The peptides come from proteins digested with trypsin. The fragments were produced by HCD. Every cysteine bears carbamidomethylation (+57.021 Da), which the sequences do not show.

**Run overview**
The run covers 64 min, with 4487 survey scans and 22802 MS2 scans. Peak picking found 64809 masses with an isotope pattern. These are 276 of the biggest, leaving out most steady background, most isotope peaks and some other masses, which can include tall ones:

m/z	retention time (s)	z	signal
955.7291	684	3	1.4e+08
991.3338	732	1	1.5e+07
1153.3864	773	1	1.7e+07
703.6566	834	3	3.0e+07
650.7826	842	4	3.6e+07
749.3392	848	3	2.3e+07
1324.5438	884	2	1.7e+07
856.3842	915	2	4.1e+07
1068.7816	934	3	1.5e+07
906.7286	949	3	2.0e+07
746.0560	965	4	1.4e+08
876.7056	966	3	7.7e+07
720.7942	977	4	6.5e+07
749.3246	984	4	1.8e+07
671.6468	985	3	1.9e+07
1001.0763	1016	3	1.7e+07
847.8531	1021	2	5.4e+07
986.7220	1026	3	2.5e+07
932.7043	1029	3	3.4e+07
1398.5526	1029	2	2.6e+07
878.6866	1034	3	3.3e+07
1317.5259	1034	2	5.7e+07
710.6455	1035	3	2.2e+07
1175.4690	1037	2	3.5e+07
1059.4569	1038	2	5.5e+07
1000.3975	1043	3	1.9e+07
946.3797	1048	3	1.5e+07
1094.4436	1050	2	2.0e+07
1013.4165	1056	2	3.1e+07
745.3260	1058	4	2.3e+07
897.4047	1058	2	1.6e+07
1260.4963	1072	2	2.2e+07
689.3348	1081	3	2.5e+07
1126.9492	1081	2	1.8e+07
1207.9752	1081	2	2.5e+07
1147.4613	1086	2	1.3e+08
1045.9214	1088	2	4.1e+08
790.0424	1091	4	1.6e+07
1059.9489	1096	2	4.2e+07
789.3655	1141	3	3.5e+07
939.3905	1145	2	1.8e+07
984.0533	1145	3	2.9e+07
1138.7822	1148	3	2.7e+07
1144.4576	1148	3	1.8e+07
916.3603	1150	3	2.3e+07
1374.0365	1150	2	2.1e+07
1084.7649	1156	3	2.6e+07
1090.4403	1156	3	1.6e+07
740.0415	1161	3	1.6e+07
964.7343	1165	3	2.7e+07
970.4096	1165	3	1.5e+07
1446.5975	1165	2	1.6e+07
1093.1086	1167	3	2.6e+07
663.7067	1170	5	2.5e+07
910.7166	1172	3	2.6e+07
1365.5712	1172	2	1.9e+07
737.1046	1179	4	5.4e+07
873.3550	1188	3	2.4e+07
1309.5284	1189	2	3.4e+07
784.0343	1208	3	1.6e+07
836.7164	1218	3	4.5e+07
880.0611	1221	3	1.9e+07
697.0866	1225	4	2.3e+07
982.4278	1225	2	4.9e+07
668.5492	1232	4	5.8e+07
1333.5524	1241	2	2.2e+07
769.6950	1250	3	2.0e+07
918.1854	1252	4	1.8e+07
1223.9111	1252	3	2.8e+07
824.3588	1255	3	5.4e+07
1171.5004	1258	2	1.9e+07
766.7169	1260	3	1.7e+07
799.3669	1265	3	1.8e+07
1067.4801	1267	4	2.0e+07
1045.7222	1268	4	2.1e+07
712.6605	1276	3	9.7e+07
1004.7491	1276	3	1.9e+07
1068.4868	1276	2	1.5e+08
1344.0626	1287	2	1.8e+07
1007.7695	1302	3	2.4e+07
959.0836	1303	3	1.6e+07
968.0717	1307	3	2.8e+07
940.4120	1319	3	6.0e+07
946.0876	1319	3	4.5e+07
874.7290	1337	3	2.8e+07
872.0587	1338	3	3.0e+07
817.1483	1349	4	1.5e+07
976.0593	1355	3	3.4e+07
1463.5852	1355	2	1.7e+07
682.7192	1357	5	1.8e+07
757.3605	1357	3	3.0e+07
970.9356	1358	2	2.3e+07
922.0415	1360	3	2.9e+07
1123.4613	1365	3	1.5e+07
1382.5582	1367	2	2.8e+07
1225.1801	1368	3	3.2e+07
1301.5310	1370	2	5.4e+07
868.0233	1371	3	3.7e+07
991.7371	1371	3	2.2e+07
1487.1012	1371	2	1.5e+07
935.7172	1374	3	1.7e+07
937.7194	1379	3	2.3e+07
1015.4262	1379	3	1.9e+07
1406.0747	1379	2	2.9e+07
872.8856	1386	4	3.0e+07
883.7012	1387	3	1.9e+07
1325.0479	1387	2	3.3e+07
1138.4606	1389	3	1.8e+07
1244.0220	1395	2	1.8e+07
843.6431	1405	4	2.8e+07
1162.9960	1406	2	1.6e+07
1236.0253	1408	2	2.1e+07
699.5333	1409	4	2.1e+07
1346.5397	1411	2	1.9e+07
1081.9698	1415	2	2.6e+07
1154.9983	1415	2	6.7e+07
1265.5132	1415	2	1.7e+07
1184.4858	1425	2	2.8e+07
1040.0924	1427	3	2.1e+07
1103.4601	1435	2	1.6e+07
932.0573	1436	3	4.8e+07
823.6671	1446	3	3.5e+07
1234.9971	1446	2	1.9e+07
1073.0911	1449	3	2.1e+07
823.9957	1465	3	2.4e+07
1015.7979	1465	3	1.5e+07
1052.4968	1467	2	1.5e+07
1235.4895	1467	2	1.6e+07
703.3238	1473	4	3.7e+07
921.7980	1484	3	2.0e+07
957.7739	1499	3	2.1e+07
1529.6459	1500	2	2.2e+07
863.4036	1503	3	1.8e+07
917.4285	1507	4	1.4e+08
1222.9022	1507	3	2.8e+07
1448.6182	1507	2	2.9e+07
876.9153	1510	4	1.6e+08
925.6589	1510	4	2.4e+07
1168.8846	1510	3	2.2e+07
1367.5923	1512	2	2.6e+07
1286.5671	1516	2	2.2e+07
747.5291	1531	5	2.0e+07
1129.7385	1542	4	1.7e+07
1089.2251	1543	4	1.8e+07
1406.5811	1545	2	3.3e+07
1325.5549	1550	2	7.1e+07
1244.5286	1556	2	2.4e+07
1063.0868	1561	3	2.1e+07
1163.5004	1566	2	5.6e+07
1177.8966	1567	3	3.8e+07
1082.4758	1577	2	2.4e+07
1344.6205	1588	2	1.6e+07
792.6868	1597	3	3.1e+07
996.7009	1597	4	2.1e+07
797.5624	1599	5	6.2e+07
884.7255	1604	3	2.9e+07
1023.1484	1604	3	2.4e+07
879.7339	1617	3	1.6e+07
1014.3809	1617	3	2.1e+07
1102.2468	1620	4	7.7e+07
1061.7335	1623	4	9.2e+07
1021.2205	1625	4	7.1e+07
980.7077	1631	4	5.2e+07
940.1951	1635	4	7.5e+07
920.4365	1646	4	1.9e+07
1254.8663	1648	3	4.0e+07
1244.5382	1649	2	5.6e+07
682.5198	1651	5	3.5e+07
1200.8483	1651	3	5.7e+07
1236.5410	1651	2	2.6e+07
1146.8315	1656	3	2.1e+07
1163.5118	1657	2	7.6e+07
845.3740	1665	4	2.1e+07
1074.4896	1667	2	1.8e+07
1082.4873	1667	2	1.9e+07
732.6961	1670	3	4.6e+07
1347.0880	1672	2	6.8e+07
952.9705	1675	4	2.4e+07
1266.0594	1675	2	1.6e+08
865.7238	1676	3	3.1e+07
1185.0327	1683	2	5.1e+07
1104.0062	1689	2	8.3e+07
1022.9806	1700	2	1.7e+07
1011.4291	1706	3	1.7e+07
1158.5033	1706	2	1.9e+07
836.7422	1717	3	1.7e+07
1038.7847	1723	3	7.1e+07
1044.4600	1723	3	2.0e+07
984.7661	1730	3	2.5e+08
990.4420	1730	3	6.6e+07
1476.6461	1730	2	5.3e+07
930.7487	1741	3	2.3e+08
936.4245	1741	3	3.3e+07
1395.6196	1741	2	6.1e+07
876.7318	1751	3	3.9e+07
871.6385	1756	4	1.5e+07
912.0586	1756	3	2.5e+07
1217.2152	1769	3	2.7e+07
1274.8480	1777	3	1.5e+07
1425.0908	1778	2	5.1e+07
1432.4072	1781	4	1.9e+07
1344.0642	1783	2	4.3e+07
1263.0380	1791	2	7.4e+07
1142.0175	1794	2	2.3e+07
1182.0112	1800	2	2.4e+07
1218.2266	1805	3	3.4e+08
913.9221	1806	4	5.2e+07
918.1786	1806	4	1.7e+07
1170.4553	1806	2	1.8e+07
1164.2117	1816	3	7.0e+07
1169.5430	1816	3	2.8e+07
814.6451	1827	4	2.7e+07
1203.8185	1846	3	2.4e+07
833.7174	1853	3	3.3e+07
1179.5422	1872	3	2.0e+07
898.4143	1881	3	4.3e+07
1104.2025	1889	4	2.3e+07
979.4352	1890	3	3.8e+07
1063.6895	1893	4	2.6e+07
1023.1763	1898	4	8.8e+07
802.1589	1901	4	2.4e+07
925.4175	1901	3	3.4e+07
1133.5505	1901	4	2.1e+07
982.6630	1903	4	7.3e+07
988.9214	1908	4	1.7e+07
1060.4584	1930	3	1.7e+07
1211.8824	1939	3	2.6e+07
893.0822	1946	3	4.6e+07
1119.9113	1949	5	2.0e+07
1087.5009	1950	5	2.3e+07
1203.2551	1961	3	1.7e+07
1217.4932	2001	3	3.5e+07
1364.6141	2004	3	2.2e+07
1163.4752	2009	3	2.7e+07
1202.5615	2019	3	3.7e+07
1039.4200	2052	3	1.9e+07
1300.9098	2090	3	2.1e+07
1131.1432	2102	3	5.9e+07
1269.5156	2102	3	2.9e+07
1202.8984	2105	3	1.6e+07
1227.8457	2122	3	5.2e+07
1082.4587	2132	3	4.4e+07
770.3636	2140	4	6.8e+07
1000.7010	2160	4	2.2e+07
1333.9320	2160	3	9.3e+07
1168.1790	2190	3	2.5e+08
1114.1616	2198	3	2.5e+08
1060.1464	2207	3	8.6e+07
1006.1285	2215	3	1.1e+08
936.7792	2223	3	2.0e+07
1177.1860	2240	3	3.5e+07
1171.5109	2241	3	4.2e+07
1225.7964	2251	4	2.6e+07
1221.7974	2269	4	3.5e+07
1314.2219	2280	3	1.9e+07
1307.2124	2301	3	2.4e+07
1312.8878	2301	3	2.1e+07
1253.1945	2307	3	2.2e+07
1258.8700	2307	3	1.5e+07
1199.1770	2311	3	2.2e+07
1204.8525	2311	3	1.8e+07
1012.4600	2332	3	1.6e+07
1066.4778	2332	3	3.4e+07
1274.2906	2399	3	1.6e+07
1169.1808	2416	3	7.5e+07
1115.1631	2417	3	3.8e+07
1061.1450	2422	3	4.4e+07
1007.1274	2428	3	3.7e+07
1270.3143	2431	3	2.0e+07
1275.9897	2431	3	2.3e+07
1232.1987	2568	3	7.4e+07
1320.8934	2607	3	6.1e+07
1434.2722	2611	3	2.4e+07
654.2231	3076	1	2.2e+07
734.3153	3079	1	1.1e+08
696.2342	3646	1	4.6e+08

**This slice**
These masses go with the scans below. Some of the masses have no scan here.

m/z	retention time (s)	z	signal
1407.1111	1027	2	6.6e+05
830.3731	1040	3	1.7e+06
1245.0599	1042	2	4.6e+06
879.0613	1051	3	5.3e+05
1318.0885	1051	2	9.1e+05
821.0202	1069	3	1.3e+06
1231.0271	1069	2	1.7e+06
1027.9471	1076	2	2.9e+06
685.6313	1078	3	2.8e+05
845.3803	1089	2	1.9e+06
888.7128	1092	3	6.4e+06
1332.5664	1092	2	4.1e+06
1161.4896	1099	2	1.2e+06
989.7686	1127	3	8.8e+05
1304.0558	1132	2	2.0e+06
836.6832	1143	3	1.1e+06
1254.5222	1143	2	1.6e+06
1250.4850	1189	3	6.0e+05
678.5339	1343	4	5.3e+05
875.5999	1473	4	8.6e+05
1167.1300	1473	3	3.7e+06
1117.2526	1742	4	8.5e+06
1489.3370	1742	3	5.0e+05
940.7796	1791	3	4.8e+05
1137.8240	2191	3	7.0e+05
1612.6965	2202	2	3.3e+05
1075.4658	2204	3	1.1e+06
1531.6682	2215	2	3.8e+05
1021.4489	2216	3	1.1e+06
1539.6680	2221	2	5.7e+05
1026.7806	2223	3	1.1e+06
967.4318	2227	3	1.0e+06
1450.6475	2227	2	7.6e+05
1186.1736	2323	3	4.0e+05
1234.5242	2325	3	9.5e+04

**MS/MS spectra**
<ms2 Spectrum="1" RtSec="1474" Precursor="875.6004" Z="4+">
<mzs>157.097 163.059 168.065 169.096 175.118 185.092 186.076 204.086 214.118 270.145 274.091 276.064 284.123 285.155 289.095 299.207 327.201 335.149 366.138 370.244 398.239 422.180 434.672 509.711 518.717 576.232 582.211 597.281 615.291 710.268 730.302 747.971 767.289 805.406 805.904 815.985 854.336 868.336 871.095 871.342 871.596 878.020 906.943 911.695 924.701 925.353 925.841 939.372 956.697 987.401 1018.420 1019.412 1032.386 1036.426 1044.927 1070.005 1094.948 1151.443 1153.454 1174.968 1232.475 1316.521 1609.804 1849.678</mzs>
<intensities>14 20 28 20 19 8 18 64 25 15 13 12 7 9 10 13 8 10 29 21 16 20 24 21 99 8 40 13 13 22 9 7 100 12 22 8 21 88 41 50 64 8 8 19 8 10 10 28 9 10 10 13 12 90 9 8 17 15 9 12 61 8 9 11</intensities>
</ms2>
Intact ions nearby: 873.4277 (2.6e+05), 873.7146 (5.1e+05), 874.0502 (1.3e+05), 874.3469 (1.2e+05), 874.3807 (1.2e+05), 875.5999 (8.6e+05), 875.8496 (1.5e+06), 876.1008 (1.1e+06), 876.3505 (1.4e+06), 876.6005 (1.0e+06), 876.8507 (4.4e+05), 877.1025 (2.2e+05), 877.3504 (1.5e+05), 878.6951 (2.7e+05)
Matches: {"GVGLAGCPSACQCNPHGSYGGTCDPATGQCSCR": "99%"}
Explained peaks: 157.097 [b2]; 169.096 [int(PA)]; 175.118 [y1]; 185.092 [int(PS)]; 214.118 [b3]; 270.145 [int(PAT)]; 276.064 [int(CD)]; 284.123 [int(DPA)]; 289.095 [int(CQ)]; 299.207 [a4]; 327.201 [b4]; 335.149 [y2]; 370.244 [a5]; 398.239 [b5]; 422.180 [y3]; 434.672 [y7^2]; 509.711 [y9-18^2]; 518.717 [y9^2]; 576.232 [y10^2]; 582.211 [y4]; 597.281 [b7-18]; 615.291 [b7]; 710.268 [y5]; 767.289 [y6]; 868.336 [y7]; 871.095 [prec-18^4]; 871.342 [prec-17^4]; 871.596 [prec-17^4 M+1]; 939.372 [y8]; 987.401 [b19^2]; 1018.420 [y9-18]; 1036.426 [y9]; 1094.948 [b22^2]; 1151.443 [y10]; 1174.968 [b23^2]; 1232.475 [b24^2]; 1316.521 [b26^2]

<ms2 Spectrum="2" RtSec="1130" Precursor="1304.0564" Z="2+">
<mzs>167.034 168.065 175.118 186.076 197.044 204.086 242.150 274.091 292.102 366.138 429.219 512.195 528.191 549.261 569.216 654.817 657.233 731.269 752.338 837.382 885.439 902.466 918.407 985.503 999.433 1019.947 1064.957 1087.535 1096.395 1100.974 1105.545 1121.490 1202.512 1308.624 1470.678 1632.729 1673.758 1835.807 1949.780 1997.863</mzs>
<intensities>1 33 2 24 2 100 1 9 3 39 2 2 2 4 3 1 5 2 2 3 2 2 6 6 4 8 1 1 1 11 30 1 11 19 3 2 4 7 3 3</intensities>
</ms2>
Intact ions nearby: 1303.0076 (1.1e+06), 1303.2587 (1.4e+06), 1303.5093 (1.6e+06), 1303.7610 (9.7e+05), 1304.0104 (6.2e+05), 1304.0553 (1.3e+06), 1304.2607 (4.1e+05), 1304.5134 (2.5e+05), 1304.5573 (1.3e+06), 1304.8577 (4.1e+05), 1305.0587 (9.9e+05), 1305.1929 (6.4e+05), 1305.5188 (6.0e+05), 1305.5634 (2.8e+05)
Matches: unidentified

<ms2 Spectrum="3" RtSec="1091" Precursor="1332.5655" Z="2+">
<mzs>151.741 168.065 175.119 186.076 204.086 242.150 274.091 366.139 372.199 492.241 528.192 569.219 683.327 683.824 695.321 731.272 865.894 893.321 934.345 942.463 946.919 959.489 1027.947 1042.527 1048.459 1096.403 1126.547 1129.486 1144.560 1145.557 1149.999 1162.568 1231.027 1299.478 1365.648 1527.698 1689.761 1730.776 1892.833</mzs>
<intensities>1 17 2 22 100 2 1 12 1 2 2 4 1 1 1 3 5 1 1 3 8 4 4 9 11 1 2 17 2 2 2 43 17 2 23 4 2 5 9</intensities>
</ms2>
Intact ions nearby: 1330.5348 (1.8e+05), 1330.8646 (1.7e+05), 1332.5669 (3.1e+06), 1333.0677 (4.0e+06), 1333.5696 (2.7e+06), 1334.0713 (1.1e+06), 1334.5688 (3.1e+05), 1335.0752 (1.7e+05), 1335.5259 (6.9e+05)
Matches: {"LQLSNDN[Glycan:HexNAc6Hex3]R": "90%"}
Explained peaks: 168.065 [HexNAc-2H2O]; 175.119 [y1]; 186.076 [HexNAc-H2O]; 204.086 [HexNAc]; 242.150 [b2]; 366.139 [HexHexNAc]; 528.192 [Hex2HexNAc]; 683.327 [Y2^2]; 683.824 [Y2^2 M+1]; 959.489 [Y0]; 1162.568 [Y1]; 1365.648 [Y2]; 1527.698 [Y3]; 1689.761 [Y4]

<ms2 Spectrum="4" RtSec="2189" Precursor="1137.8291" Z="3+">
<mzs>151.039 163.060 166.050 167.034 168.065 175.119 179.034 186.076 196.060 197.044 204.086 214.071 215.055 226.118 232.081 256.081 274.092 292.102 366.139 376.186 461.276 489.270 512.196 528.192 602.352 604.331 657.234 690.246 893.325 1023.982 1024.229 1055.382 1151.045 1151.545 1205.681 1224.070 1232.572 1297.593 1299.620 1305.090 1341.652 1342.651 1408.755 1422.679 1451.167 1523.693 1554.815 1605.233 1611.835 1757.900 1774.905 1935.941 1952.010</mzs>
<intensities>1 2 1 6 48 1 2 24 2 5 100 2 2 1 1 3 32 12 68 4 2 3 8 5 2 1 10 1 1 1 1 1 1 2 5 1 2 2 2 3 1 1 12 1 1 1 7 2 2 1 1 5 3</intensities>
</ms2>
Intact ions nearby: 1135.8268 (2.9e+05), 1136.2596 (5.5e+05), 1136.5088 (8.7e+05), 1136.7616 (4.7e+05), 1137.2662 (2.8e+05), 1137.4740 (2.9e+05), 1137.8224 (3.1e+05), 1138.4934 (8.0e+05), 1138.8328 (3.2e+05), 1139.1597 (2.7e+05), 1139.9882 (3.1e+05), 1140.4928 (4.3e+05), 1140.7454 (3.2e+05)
Matches: {"LDFIILNETK plus an N-glycan near 2206 Da; its composition is open": "90%"}
Explained peaks: 168.065 [HexNAc-2H2O]; 186.076 [HexNAc-H2O]; 204.086 [HexNAc]; 274.092 [NeuAc-H2O]; 292.102 [NeuAc]; 366.139 [HexHexNAc]; 376.186 [b3]; 461.276 [a4]; 489.270 [b4]; 512.196 [HexHexNAcFuc]; 528.192 [Hex2HexNAc]; 602.352 [b5]; 604.331 [y5]; 657.234 [HexHexNAcNeuAc]; 1205.681 [Y0]; 1408.755 [Y1]; 1554.815 [Y1+Fuc]; 1611.835 [Y2]; 1757.900 [Y2+Fuc]; 1935.941 [Y4]

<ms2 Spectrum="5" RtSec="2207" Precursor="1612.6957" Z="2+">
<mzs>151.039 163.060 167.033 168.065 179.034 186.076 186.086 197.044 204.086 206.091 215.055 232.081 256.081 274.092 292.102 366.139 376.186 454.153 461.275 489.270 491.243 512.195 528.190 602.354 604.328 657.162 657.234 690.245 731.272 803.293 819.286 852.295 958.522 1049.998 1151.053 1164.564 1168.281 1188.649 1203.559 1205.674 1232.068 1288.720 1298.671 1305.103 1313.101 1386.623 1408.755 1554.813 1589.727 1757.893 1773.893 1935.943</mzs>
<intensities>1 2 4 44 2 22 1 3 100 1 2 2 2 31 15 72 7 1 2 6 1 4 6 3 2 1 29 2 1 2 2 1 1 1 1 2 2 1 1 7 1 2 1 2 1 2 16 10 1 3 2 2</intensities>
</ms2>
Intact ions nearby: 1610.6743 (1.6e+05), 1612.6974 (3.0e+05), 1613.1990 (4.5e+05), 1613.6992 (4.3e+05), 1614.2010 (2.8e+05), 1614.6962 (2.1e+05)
Matches: {"LDFIILN[Glycan:HexNAc3Hex6Fuc1NeuAc1]ETK": "90%"}
Explained peaks: 168.065 [HexNAc-2H2O]; 186.076 [HexNAc-H2O]; 204.086 [HexNAc]; 274.092 [NeuAc-H2O]; 292.102 [NeuAc]; 366.139 [HexHexNAc]; 376.186 [b3]; 461.275 [a4]; 489.270 [b4]; 491.243 [y4]; 512.195 [HexHexNAcFuc]; 528.190 [Hex2HexNAc]; 602.354 [b5]; 604.328 [y5]; 657.234 [HexHexNAcNeuAc]; 958.522 [b8]; 1205.674 [Y0]; 1408.755 [Y1]; 1554.813 [Y1+Fuc]; 1757.893 [Y2+Fuc]; 1773.893 [Y3]; 1935.943 [Y4]

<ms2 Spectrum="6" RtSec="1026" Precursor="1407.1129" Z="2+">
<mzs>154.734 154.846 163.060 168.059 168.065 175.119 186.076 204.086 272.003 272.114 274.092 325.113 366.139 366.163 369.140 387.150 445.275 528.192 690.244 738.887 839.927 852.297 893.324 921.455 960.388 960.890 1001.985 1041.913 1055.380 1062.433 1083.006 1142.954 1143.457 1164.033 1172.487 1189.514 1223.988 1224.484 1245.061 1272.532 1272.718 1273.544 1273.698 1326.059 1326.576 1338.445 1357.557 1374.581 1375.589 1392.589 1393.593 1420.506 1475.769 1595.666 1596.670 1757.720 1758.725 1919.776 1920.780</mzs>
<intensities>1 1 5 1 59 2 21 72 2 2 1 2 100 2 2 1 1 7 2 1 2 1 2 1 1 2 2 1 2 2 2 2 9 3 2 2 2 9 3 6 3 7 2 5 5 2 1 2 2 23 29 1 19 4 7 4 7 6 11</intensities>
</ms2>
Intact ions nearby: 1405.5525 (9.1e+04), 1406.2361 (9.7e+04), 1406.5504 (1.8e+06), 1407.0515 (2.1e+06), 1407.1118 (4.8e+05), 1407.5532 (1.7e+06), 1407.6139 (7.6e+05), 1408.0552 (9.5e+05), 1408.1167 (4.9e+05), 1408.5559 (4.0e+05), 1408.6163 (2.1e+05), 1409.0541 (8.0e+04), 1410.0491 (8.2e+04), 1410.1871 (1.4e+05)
Matches: no reliable match

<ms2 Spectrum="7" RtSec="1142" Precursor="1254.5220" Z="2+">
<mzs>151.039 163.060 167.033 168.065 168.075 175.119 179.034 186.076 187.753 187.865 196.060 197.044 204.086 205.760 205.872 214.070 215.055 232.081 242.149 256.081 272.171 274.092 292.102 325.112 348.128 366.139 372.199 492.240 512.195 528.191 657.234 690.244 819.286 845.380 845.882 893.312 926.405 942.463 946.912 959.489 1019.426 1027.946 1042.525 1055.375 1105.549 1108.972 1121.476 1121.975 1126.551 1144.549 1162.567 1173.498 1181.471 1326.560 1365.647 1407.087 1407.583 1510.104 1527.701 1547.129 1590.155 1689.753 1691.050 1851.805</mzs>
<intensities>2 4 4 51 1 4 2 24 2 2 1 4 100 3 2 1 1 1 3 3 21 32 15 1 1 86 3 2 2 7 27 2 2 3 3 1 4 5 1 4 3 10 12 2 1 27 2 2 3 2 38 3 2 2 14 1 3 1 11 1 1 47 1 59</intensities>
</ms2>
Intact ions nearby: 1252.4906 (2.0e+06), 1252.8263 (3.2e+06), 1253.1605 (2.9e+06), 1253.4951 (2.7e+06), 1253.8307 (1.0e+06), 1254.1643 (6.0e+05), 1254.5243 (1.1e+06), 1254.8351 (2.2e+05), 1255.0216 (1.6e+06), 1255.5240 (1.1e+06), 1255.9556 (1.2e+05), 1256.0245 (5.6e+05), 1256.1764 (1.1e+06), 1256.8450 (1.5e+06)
Matches: {"LQLSNDNR plus an N-glycan near 1549 Da; its composition is open": "90%"}
Explained peaks: 168.065 [HexNAc-2H2O]; 175.119 [y1]; 186.076 [HexNAc-H2O]; 204.086 [HexNAc]; 242.149 [b2]; 274.092 [NeuAc-H2O]; 292.102 [NeuAc]; 366.139 [HexHexNAc]; 528.191 [Hex2HexNAc]; 657.234 [HexHexNAcNeuAc]; 845.380 [Y4^2]; 845.882 [Y4^2 M+1]; 926.405 [Y5^2]; 959.489 [Y0]; 1162.567 [Y1]; 1365.647 [Y2]; 1527.701 [Y3]; 1689.753 [Y4]; 1851.805 [Y5]

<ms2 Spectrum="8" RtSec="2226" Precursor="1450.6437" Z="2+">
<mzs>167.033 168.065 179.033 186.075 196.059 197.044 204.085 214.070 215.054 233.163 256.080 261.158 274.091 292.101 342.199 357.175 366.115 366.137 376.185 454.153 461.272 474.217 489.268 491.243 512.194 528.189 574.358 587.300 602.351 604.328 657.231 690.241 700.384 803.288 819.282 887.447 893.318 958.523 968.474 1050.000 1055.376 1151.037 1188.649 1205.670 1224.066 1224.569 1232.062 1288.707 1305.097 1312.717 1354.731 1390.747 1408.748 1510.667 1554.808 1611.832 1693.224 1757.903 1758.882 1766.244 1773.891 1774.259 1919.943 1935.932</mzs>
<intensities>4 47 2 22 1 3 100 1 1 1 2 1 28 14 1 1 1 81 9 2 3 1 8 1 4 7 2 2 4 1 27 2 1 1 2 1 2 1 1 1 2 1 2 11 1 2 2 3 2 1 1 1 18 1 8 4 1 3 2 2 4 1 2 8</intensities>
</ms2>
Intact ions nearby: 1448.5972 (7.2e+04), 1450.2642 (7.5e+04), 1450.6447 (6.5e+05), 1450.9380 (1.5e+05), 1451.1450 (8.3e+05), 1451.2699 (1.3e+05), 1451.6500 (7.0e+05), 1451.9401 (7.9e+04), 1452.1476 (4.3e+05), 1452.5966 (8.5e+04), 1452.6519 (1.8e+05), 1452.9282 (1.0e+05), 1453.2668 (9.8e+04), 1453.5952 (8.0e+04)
Matches: {"LDFIILN[Glycan:HexNAc3Hex4Fuc1NeuAc1]ETK": "90%"}
Explained peaks: 168.065 [HexNAc-2H2O]; 186.075 [HexNAc-H2O]; 204.085 [HexNAc]; 233.163 [int(FI-28)]; 261.158 [int(FI)]; 274.091 [NeuAc-H2O]; 292.101 [NeuAc]; 357.175 [int(LNE)]; 366.137 [HexHexNAc]; 376.185 [b3]; 461.272 [a4]; 474.217 [y4-17]; 489.268 [b4]; 491.243 [y4]; 512.194 [HexHexNAcFuc]; 528.189 [Hex2HexNAc]; 574.358 [a5]; 587.300 [y5-17]; 602.351 [b5]; 604.328 [y5]; 657.231 [HexHexNAcNeuAc]; 700.384 [y6-17]; 887.447 [Y3^2]; 958.523 [b8]; 968.474 [Y4^2]; 1205.670 [Y0]; 1408.748 [Y1]; 1554.808 [Y1+Fuc]; 1611.832 [Y2]; 1773.891 [Y3]; 1935.932 [Y4]

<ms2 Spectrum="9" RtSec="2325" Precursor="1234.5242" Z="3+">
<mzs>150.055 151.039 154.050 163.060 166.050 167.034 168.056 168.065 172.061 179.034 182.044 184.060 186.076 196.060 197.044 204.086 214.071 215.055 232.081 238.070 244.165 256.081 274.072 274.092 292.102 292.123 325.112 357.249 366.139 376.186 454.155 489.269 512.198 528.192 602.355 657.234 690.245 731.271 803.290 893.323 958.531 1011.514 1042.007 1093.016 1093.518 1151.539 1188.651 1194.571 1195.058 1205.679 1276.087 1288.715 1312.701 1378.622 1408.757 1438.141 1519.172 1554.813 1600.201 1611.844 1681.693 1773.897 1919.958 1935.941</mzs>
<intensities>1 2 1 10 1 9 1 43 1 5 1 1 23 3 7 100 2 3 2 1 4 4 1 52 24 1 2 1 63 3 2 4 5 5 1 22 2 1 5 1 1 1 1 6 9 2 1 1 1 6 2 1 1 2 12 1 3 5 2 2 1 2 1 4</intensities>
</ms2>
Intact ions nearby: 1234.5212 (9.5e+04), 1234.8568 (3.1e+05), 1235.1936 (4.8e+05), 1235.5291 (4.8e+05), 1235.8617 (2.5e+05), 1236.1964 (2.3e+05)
Matches: {"LDFIILNETK plus an N-glycan near 2496 Da; its composition is open": "90%"}
Explained peaks: 168.065 [HexNAc-2H2O]; 186.076 [HexNAc-H2O]; 204.086 [HexNAc]; 274.092 [NeuAc-H2O]; 292.102 [NeuAc]; 366.139 [HexHexNAc]; 376.186 [b3]; 489.269 [b4]; 528.192 [Hex2HexNAc]; 602.355 [b5]; 657.234 [HexHexNAcNeuAc]; 958.531 [b8]; 1205.679 [Y0]; 1408.757 [Y1]; 1611.844 [Y2]; 1773.897 [Y3]; 1935.941 [Y4]

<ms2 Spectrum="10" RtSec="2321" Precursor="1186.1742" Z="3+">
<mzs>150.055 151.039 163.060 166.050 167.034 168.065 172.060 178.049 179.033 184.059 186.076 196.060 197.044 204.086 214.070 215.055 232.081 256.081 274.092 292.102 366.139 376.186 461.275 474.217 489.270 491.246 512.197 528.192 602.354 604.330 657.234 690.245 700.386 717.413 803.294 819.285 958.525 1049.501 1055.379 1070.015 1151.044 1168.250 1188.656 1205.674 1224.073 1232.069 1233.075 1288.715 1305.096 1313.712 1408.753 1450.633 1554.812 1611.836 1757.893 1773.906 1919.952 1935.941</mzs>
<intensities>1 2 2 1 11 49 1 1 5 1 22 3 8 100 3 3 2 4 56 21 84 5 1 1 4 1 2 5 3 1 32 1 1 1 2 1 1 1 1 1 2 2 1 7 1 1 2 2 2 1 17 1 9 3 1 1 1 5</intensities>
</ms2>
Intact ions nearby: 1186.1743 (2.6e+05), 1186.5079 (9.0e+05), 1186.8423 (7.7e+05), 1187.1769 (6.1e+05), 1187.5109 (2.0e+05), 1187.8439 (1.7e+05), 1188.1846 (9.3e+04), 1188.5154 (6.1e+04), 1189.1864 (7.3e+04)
Matches: {"LDFIILN[Glycan:HexNAc4Hex5Fuc1NeuAc2]ETK": "90%"}
Explained peaks: 168.065 [HexNAc-2H2O]; 186.076 [HexNAc-H2O]; 204.086 [HexNAc]; 274.092 [NeuAc-H2O]; 292.102 [NeuAc]; 366.139 [HexHexNAc]; 376.186 [b3]; 461.275 [a4]; 474.217 [y4-17]; 489.270 [b4]; 491.246 [y4]; 512.197 [HexHexNAcFuc]; 528.192 [Hex2HexNAc]; 602.354 [b5]; 604.330 [y5]; 657.234 [HexHexNAcNeuAc]; 700.386 [y6-17]; 717.413 [y6]; 958.525 [b8]; 1049.501 [Y5^2]; 1205.674 [Y0]; 1408.753 [Y1]; 1554.812 [Y1+Fuc]; 1611.836 [Y2]; 1757.893 [Y2+Fuc]; 1935.941 [Y4]

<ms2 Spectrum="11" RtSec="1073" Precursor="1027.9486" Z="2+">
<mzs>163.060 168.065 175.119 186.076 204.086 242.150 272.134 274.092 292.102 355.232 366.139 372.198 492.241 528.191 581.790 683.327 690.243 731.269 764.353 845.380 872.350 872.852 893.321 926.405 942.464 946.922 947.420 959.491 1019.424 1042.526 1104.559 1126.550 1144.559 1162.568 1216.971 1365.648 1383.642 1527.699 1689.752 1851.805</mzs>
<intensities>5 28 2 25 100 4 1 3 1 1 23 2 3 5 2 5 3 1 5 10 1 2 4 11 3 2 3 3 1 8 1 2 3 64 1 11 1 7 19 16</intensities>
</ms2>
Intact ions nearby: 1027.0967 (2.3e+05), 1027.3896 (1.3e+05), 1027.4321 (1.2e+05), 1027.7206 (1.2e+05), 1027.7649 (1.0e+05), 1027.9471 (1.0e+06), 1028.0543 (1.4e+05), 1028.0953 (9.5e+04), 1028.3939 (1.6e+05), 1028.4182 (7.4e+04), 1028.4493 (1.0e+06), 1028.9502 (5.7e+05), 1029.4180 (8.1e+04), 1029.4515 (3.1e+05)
Matches: {"LQLSNDNR carrying about 1095 Da of N-glycan of unsettled composition": "90%"}
Explained peaks: 168.065 [HexNAc-2H2O]; 175.119 [y1]; 186.076 [HexNAc-H2O]; 204.086 [HexNAc]; 242.150 [b2]; 272.134 [y2-17]; 355.232 [b3]; 366.139 [HexHexNAc]; 528.191 [Hex2HexNAc]; 581.790 [Y1^2]; 683.327 [Y2^2]; 764.353 [Y3^2]; 845.380 [Y4^2]; 926.405 [Y5^2]; 959.491 [Y0]; 1162.568 [Y1]; 1365.648 [Y2]; 1527.699 [Y3]; 1689.752 [Y4]; 1851.805 [Y5]

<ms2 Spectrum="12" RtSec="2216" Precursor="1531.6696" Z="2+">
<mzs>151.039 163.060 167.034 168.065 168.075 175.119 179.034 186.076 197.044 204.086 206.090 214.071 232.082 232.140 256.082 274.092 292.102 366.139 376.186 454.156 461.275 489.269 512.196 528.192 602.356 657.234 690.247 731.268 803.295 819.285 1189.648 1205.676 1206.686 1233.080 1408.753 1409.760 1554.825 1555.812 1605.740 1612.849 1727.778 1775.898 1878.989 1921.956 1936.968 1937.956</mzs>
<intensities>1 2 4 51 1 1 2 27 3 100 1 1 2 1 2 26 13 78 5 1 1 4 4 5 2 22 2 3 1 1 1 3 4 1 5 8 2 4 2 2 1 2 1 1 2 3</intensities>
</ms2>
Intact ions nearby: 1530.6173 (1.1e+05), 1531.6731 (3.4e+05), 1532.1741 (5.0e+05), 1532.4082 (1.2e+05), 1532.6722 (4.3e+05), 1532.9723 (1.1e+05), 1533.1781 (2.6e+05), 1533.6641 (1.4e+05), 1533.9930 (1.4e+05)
Matches: {"LDFIILN[Glycan:HexNAc3Hex5Fuc1NeuAc1]ETK": "90%"}
Explained peaks: 168.065 [HexNAc-2H2O]; 186.076 [HexNAc-H2O]; 204.086 [HexNAc]; 274.092 [NeuAc-H2O]; 292.102 [NeuAc]; 366.139 [HexHexNAc]; 376.186 [b3]; 461.275 [a4]; 489.269 [b4]; 512.196 [HexHexNAcFuc]; 528.192 [Hex2HexNAc]; 602.356 [b5]; 657.234 [HexHexNAcNeuAc]; 1205.676 [Y0]; 1206.686 [Y0 M+1]; 1408.753 [Y1]; 1409.760 [Y1 M+1]; 1554.825 [Y1+Fuc]

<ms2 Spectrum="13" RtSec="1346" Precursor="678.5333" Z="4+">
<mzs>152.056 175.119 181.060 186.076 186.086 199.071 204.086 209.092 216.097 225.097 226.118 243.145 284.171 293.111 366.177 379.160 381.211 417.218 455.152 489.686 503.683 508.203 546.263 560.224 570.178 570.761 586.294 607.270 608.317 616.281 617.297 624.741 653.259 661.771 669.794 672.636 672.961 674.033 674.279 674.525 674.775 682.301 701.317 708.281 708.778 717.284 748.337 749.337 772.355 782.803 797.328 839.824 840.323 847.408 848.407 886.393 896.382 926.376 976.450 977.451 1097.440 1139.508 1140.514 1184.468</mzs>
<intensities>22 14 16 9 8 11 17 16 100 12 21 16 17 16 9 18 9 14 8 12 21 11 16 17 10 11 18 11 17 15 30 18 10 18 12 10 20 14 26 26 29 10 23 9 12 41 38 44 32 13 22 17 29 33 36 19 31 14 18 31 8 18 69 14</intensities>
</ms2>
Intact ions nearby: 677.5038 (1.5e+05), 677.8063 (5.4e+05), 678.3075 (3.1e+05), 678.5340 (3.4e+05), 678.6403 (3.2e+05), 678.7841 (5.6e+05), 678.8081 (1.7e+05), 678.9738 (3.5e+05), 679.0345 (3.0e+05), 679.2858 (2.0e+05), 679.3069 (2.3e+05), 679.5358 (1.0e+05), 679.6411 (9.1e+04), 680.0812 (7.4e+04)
Matches: {"HSDDN[Deamidated]GQNHLEGQMNFNADSSQHK": "95%"}
Explained peaks: 225.097 [b2]; 284.171 [y2]; 455.152 [b4]; 503.683 [b9^2]; 560.224 [b10^2]; 570.178 [b5]; 586.294 [y5]; 624.741 [b11^2]; 653.259 [b12^2]; 674.033 [prec-18^4]; 674.279 [prec-17^4]; 674.525 [prec-17^4 M+1]; 674.775 [prec-17^4 M+2]; 701.317 [y6]; 708.281 [b13-18^2]; 708.778 [b13-17^2]; 717.284 [b13^2]; 772.355 [y7]; 782.803 [b14^2]; 839.824 [b15^2]; 840.323 [b15^2 M+1]; 886.393 [y8]

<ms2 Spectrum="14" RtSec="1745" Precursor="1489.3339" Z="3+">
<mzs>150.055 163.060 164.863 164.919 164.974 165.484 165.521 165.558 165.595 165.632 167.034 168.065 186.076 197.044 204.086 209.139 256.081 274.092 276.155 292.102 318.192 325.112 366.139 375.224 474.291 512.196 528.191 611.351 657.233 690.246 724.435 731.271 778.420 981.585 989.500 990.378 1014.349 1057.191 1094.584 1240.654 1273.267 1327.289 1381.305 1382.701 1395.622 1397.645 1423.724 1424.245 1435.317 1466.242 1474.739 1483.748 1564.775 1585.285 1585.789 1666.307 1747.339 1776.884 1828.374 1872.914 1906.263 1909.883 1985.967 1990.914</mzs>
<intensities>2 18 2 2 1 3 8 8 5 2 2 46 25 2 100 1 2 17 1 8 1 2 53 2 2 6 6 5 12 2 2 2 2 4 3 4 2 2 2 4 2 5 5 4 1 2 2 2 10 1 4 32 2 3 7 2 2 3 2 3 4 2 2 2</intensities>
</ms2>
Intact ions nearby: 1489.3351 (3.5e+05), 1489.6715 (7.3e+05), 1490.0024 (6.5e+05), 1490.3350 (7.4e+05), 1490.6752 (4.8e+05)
Matches: {"LLNATHQIGCQSSISGDTGVIHVVEK with an N-glycan of about 1703 Da, composition not settled": "90%"}
Explained peaks: 168.065 [HexNAc-2H2O]; 186.076 [HexNAc-H2O]; 204.086 [HexNAc]; 276.155 [y2]; 366.139 [HexHexNAc]; 375.224 [y3]; 474.291 [y4]; 528.191 [Hex2HexNAc]; 611.351 [y5]; 724.435 [y6]; 778.420 [b7]; 989.500 [Y1^3]; 1057.191 [Y2^3]; 1240.654 [y12]; 1483.748 [Y1^2]; 1585.285 [Y2^2]; 1585.789 [Y2^2 M+1]; 1666.307 [Y3^2]; 1747.339 [Y4^2]; 1828.374 [Y5^2]; 1872.914 [y18]

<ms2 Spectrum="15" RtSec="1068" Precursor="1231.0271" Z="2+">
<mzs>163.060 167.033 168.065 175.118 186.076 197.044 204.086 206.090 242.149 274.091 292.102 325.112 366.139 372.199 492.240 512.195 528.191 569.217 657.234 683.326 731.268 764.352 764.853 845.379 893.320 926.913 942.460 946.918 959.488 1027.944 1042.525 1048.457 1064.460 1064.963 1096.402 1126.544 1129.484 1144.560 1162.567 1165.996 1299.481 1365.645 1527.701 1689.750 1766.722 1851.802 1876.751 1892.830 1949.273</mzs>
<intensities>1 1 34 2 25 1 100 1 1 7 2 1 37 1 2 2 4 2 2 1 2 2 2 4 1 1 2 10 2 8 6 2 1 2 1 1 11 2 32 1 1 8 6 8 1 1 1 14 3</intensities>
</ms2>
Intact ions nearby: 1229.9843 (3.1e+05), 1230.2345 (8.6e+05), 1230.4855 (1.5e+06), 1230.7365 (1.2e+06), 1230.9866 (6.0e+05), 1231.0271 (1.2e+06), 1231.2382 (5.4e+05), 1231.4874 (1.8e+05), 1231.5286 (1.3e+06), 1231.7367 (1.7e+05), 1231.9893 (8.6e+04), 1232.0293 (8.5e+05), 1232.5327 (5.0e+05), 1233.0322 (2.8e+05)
Matches: {"LQLSNDNR plus an N-glycan near 1502 Da; its composition is open": "90%"}
Explained peaks: 168.065 [HexNAc-2H2O]; 175.118 [y1]; 186.076 [HexNAc-H2O]; 204.086 [HexNAc]; 242.149 [b2]; 366.139 [HexHexNAc]; 528.191 [Hex2HexNAc]; 683.326 [Y2^2]; 764.352 [Y3^2]; 764.853 [Y3^2 M+1]; 845.379 [Y4^2]; 959.488 [Y0]; 1162.567 [Y1]; 1365.645 [Y2]; 1527.701 [Y3]; 1689.750 [Y4]; 1851.802 [Y5]

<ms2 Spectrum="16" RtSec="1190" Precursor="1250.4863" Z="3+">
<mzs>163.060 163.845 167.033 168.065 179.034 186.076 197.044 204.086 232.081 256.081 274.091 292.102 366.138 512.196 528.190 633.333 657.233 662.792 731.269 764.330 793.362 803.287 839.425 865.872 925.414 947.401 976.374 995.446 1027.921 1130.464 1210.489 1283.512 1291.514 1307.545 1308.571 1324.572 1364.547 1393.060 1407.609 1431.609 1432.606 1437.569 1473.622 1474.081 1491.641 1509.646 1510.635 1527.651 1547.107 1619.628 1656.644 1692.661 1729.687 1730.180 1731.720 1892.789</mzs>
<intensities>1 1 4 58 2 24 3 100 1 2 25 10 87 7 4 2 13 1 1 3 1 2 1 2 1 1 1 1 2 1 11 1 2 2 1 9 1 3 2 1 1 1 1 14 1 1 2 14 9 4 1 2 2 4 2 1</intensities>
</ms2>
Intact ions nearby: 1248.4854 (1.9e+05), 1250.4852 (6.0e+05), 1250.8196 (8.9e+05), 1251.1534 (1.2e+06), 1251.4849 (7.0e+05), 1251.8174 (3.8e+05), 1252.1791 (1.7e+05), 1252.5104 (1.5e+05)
Matches: {"N[Glycan:HexNAc5Hex6Fuc1NeuAc1]GSAAMCHFTTK": "90%"}
Explained peaks: 168.065 [HexNAc-2H2O]; 186.076 [HexNAc-H2O]; 204.086 [HexNAc]; 274.091 [NeuAc-H2O]; 292.102 [NeuAc]; 366.138 [HexHexNAc]; 512.196 [HexHexNAcFuc]; 528.190 [Hex2HexNAc]; 633.333 [y5]; 657.233 [HexHexNAcNeuAc]; 662.792 [Y0^2]; 764.330 [Y1^2]; 793.362 [y6]; 865.872 [Y2^2]; 976.374 [b9]; 995.446 [y8]; 1027.921 [Y4^2]; 1324.572 [Y0]; 1527.651 [Y1]; 1892.789 [Y3]

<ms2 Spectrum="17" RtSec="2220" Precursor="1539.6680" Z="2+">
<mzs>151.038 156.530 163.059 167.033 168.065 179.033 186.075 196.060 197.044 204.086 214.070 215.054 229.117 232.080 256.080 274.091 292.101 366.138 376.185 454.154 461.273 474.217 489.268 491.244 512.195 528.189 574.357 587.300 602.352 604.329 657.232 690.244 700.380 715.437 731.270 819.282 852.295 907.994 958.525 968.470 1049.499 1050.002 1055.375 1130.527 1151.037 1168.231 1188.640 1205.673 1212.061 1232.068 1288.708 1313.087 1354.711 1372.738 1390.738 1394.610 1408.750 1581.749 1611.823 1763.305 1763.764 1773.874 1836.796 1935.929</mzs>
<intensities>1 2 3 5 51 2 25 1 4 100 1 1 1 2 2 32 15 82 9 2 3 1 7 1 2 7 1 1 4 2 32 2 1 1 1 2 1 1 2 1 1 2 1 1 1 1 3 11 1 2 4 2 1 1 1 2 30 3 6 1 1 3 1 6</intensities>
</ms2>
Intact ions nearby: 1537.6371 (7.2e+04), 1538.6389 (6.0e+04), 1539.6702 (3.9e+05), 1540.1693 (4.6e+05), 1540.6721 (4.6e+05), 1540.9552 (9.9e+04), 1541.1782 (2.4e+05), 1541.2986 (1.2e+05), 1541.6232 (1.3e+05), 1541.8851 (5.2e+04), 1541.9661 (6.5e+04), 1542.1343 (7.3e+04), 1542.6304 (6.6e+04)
Matches: {"LDFIILNETK plus an N-glycan near 1873 Da; its composition is open": "90%"}
Explained peaks: 168.065 [HexNAc-2H2O]; 186.075 [HexNAc-H2O]; 204.086 [HexNAc]; 229.117 [b2]; 274.091 [NeuAc-H2O]; 292.101 [NeuAc]; 366.138 [HexHexNAc]; 376.185 [b3]; 461.273 [a4]; 474.217 [y4-17]; 489.268 [b4]; 491.244 [y4]; 528.189 [Hex2HexNAc]; 574.357 [a5]; 587.300 [y5-17]; 602.352 [b5]; 604.329 [y5]; 657.232 [HexHexNAcNeuAc]; 700.380 [y6-17]; 715.437 [b6]; 958.525 [b8]; 968.470 [Y4^2]; 1049.499 [Y5^2]; 1050.002 [Y5^2 M+1]; 1205.673 [Y0]; 1408.750 [Y1]; 1611.823 [Y2]; 1773.874 [Y3]; 1935.929 [Y4]

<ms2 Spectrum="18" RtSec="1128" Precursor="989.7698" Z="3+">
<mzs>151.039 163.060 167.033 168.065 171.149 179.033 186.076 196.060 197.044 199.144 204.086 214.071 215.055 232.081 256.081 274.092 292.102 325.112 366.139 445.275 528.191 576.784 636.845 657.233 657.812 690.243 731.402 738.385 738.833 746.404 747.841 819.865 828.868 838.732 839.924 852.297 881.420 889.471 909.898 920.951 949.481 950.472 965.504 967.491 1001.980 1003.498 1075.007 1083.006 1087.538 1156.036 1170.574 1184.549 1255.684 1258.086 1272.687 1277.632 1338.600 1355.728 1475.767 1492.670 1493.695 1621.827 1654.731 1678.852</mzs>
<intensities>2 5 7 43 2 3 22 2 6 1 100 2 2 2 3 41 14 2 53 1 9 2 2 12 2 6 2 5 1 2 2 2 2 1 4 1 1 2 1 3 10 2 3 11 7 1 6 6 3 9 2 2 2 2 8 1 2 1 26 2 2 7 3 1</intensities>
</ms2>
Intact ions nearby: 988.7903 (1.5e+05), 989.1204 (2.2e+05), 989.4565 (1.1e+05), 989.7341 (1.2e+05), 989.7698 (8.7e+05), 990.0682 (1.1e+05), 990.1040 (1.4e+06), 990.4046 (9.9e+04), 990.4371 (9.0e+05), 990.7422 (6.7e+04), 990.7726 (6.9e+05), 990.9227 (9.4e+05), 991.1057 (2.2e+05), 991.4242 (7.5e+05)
Matches: {"VVAN[Glycan:HexNAc3Hex4Fuc1NeuAc1]GTGTQGQLK": "90%"}
Explained peaks: 168.065 [HexNAc-2H2O]; 171.149 [a2]; 186.076 [HexNAc-H2O]; 199.144 [b2]; 204.086 [HexNAc]; 274.092 [NeuAc-H2O]; 292.102 [NeuAc]; 366.139 [HexHexNAc]; 445.275 [y4]; 528.191 [Hex2HexNAc]; 636.845 [Y0^2]; 657.233 [HexHexNAcNeuAc]; 731.402 [y7]; 738.385 [Y1^2]; 839.924 [Y2^2]; 889.471 [y9]; 920.951 [Y3^2]; 1001.980 [Y4^2]; 1083.006 [Y5^2]; 1272.687 [Y0]; 1475.767 [Y1]; 1621.827 [Y1+Fuc]; 1678.852 [Y2]

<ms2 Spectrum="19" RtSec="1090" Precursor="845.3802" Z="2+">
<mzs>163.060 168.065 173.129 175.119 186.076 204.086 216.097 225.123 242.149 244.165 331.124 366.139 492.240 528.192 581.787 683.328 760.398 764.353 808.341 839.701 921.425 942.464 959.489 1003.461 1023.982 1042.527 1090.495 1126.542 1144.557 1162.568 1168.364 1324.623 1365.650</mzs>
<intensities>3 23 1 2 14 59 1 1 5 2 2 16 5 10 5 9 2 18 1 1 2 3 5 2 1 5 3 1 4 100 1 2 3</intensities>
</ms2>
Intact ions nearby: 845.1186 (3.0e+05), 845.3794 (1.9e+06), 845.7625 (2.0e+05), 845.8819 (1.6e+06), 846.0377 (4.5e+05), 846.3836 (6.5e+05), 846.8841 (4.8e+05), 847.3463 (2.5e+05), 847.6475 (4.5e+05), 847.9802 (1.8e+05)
Matches: {"LQLSNDN[Glycan:HexNAc2Hex2]R": "90%"}
Explained peaks: 168.065 [HexNAc-2H2O]; 175.119 [y1]; 186.076 [HexNAc-H2O]; 204.086 [HexNAc]; 225.123 [b2-17]; 242.149 [b2]; 366.139 [HexHexNAc]; 528.192 [Hex2HexNAc]; 581.787 [Y1^2]; 683.328 [Y2^2]; 764.353 [Y3^2]; 959.489 [Y0]; 1162.568 [Y1]; 1365.650 [Y2]

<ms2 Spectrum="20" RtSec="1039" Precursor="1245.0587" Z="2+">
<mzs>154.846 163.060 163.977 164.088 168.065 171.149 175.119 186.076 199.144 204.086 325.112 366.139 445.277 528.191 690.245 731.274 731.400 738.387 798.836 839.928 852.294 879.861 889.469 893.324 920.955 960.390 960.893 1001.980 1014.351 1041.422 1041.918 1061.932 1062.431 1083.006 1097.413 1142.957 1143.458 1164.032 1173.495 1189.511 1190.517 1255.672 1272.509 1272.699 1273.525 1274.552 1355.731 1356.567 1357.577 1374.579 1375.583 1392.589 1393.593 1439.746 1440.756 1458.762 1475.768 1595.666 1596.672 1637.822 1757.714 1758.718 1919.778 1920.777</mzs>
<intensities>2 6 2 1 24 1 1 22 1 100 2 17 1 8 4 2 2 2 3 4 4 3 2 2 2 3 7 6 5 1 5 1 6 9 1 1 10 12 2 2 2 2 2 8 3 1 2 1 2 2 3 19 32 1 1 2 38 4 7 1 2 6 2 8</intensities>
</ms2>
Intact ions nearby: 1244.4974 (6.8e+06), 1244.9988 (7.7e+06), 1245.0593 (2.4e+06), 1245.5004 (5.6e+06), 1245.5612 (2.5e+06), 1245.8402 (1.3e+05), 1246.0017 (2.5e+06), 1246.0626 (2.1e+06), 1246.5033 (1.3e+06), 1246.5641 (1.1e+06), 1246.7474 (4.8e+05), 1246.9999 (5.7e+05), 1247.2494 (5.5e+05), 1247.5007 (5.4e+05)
Matches: {"VVAN[Glycan:HexNAc2Hex5]GTGTQGQLK": "90%"}
Explained peaks: 168.065 [HexNAc-2H2O]; 171.149 [a2]; 186.076 [HexNAc-H2O]; 199.144 [b2]; 204.086 [HexNAc]; 366.139 [HexHexNAc]; 445.277 [y4]; 528.191 [Hex2HexNAc]; 731.400 [y7]; 738.387 [Y1^2]; 839.928 [Y2^2]; 889.469 [y9]; 920.955 [Y3^2]; 1001.980 [Y4^2]; 1083.006 [Y5^2]; 1272.699 [Y0]; 1475.768 [Y1]

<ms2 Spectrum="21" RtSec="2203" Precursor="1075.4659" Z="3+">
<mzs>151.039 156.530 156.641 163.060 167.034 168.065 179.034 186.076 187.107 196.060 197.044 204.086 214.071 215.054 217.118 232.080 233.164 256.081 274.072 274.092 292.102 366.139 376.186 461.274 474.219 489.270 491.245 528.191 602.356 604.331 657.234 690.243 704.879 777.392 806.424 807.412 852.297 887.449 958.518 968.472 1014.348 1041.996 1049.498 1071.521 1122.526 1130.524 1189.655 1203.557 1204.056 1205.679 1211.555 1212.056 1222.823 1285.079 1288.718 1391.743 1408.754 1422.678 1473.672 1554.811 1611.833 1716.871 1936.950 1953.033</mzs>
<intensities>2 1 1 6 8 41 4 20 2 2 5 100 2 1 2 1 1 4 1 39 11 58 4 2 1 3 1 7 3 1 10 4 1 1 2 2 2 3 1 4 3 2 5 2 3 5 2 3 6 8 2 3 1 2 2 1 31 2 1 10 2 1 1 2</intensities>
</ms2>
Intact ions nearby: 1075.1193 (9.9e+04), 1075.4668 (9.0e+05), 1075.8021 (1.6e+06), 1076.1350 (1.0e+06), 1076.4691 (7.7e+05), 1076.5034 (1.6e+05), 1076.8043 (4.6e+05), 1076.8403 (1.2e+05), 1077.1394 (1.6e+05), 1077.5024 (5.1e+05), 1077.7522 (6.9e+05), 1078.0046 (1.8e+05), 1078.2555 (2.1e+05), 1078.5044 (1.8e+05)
Matches: {"LDFIILN[Glycan:HexNAc3Hex6Fuc1NeuAc1]ETK": "90%"}
Explained peaks: 168.065 [HexNAc-2H2O]; 186.076 [HexNAc-H2O]; 204.086 [HexNAc]; 274.092 [NeuAc-H2O]; 292.102 [NeuAc]; 366.139 [HexHexNAc]; 376.186 [b3]; 461.274 [a4]; 474.219 [y4-17]; 489.270 [b4]; 491.245 [y4]; 528.191 [Hex2HexNAc]; 602.356 [b5]; 604.331 [y5]; 657.234 [HexHexNAcNeuAc]; 704.879 [Y1^2]; 806.424 [Y2^2]; 887.449 [Y3^2]; 958.518 [b8]; 968.472 [Y4^2]; 1049.498 [Y5^2]; 1205.679 [Y0]; 1408.754 [Y1]; 1554.811 [Y1+Fuc]; 1611.833 [Y2]

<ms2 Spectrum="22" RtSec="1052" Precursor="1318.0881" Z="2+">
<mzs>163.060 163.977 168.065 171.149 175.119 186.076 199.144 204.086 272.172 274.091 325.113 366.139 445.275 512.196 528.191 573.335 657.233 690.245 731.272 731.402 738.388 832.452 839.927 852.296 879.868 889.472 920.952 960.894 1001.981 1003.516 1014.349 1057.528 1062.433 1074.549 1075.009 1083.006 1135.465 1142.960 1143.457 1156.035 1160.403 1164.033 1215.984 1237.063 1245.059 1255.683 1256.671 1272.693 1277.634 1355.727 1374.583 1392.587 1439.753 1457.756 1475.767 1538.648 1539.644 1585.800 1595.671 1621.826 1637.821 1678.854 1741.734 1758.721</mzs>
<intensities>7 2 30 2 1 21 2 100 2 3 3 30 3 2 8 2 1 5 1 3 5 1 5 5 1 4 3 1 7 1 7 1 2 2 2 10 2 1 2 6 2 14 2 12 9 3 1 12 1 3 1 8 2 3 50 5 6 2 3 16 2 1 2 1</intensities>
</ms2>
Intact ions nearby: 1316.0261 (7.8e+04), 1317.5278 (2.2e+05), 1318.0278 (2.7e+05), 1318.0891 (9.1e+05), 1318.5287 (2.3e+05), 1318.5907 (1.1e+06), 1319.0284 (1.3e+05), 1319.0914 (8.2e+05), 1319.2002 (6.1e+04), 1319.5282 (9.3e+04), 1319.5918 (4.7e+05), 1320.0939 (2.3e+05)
Matches: {"VVANGTGTQGQLK with an N-glycan of about 1362 Da, composition not settled": "90%"}
Explained peaks: 168.065 [HexNAc-2H2O]; 171.149 [a2]; 186.076 [HexNAc-H2O]; 199.144 [b2]; 204.086 [HexNAc]; 366.139 [HexHexNAc]; 445.275 [y4]; 512.196 [HexHexNAcFuc]; 528.191 [Hex2HexNAc]; 573.335 [y5]; 731.402 [y7]; 738.388 [Y1^2]; 832.452 [y8]; 839.927 [Y2^2]; 889.472 [y9]; 920.952 [Y3^2]; 1001.981 [Y4^2]; 1003.516 [y10]; 1057.528 [y11-17]; 1074.549 [y11]; 1083.006 [Y5^2]; 1272.693 [Y0]; 1475.767 [Y1]; 1621.826 [Y1+Fuc]; 1678.854 [Y2]

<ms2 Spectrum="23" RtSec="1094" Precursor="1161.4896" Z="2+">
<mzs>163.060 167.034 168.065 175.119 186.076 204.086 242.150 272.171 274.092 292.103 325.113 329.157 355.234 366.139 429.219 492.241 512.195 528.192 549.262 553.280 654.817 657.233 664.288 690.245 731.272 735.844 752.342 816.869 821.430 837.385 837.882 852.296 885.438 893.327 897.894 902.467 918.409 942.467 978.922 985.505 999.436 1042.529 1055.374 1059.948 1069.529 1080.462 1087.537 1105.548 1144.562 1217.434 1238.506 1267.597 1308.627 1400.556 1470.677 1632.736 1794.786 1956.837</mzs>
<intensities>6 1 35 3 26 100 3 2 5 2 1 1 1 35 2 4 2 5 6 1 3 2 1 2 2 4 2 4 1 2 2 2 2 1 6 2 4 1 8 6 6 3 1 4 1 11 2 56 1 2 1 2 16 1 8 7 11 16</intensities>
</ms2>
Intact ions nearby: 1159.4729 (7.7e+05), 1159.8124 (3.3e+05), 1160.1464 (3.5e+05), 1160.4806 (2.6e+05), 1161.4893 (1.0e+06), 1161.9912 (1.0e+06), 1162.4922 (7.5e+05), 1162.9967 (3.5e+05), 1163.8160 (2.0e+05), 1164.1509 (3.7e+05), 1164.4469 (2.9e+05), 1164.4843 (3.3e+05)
Matches: unidentified

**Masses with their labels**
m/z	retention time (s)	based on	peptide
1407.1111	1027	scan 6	no label
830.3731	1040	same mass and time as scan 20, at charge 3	VVAN[Glycan:HexNAc2Hex5]GTGTQGQLK
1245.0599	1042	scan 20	VVAN[Glycan:HexNAc2Hex5]GTGTQGQLK
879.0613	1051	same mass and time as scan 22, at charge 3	VVANGTGTQGQLK, glycosylated (about 1362 Da of glycan, composition uncertain)
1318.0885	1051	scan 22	VVANGTGTQGQLK carrying about 1362 Da of N-glycan of unsettled composition
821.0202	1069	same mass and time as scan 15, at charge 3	LQLSNDNR with an N-glycan of about 1502 Da, composition not settled
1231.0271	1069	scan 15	LQLSNDNR with an N-glycan of about 1502 Da, composition not settled
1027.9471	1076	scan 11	LQLSNDNR with an N-glycan of about 1095 Da, composition not settled
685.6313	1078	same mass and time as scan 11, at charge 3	LQLSNDNR plus an N-glycan near 1095 Da; its composition is open
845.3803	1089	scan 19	LQLSNDN[Glycan:HexNAc2Hex2]R
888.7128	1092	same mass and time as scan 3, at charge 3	LQLSNDN[Glycan:HexNAc6Hex3]R
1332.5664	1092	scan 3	LQLSNDN[Glycan:HexNAc6Hex3]R
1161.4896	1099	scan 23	no label
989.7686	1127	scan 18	VVAN[Glycan:HexNAc3Hex4Fuc1NeuAc1]GTGTQGQLK
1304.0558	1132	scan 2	no label
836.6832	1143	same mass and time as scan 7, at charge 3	LQLSNDNR plus an N-glycan near 1549 Da; its composition is open
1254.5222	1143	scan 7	LQLSNDNR with an N-glycan of about 1549 Da, composition not settled
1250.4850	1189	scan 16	N[Glycan:HexNAc5Hex6Fuc1NeuAc1]GSAAMCHFTTK
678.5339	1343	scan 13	HSDDN[Deamidated]GQNHLEGQMNFNADSSQHK
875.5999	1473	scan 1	GVGLAGCPSACQCNPHGSYGGTCDPATGQCSCR
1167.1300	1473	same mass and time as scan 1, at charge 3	GVGLAGCPSACQCNPHGSYGGTCDPATGQCSCR
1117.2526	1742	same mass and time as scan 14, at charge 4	LLNATHQIGCQSSISGDTGVIHVVEK plus an N-glycan near 1703 Da; its composition is open
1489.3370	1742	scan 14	LLNATHQIGCQSSISGDTGVIHVVEK plus an N-glycan near 1703 Da; its composition is open
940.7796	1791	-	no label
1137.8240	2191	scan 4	LDFIILNETK, glycosylated (about 2206 Da of glycan, composition uncertain)
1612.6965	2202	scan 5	LDFIILN[Glycan:HexNAc3Hex6Fuc1NeuAc1]ETK
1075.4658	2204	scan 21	LDFIILN[Glycan:HexNAc3Hex6Fuc1NeuAc1]ETK
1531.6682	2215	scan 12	LDFIILN[Glycan:HexNAc3Hex5Fuc1NeuAc1]ETK
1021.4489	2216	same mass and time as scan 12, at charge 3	LDFIILN[Glycan:HexNAc3Hex5Fuc1NeuAc1]ETK
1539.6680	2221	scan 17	LDFIILNETK carrying about 1873 Da of N-glycan of unsettled composition
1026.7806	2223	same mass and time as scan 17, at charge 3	LDFIILNETK with an N-glycan of about 1873 Da, composition not settled
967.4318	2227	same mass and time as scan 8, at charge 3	LDFIILN[Glycan:HexNAc3Hex4Fuc1NeuAc1]ETK
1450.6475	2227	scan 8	LDFIILN[Glycan:HexNAc3Hex4Fuc1NeuAc1]ETK
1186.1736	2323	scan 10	LDFIILN[Glycan:HexNAc4Hex5Fuc1NeuAc2]ETK
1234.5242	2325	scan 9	LDFIILNETK carrying about 2496 Da of N-glycan of unsettled composition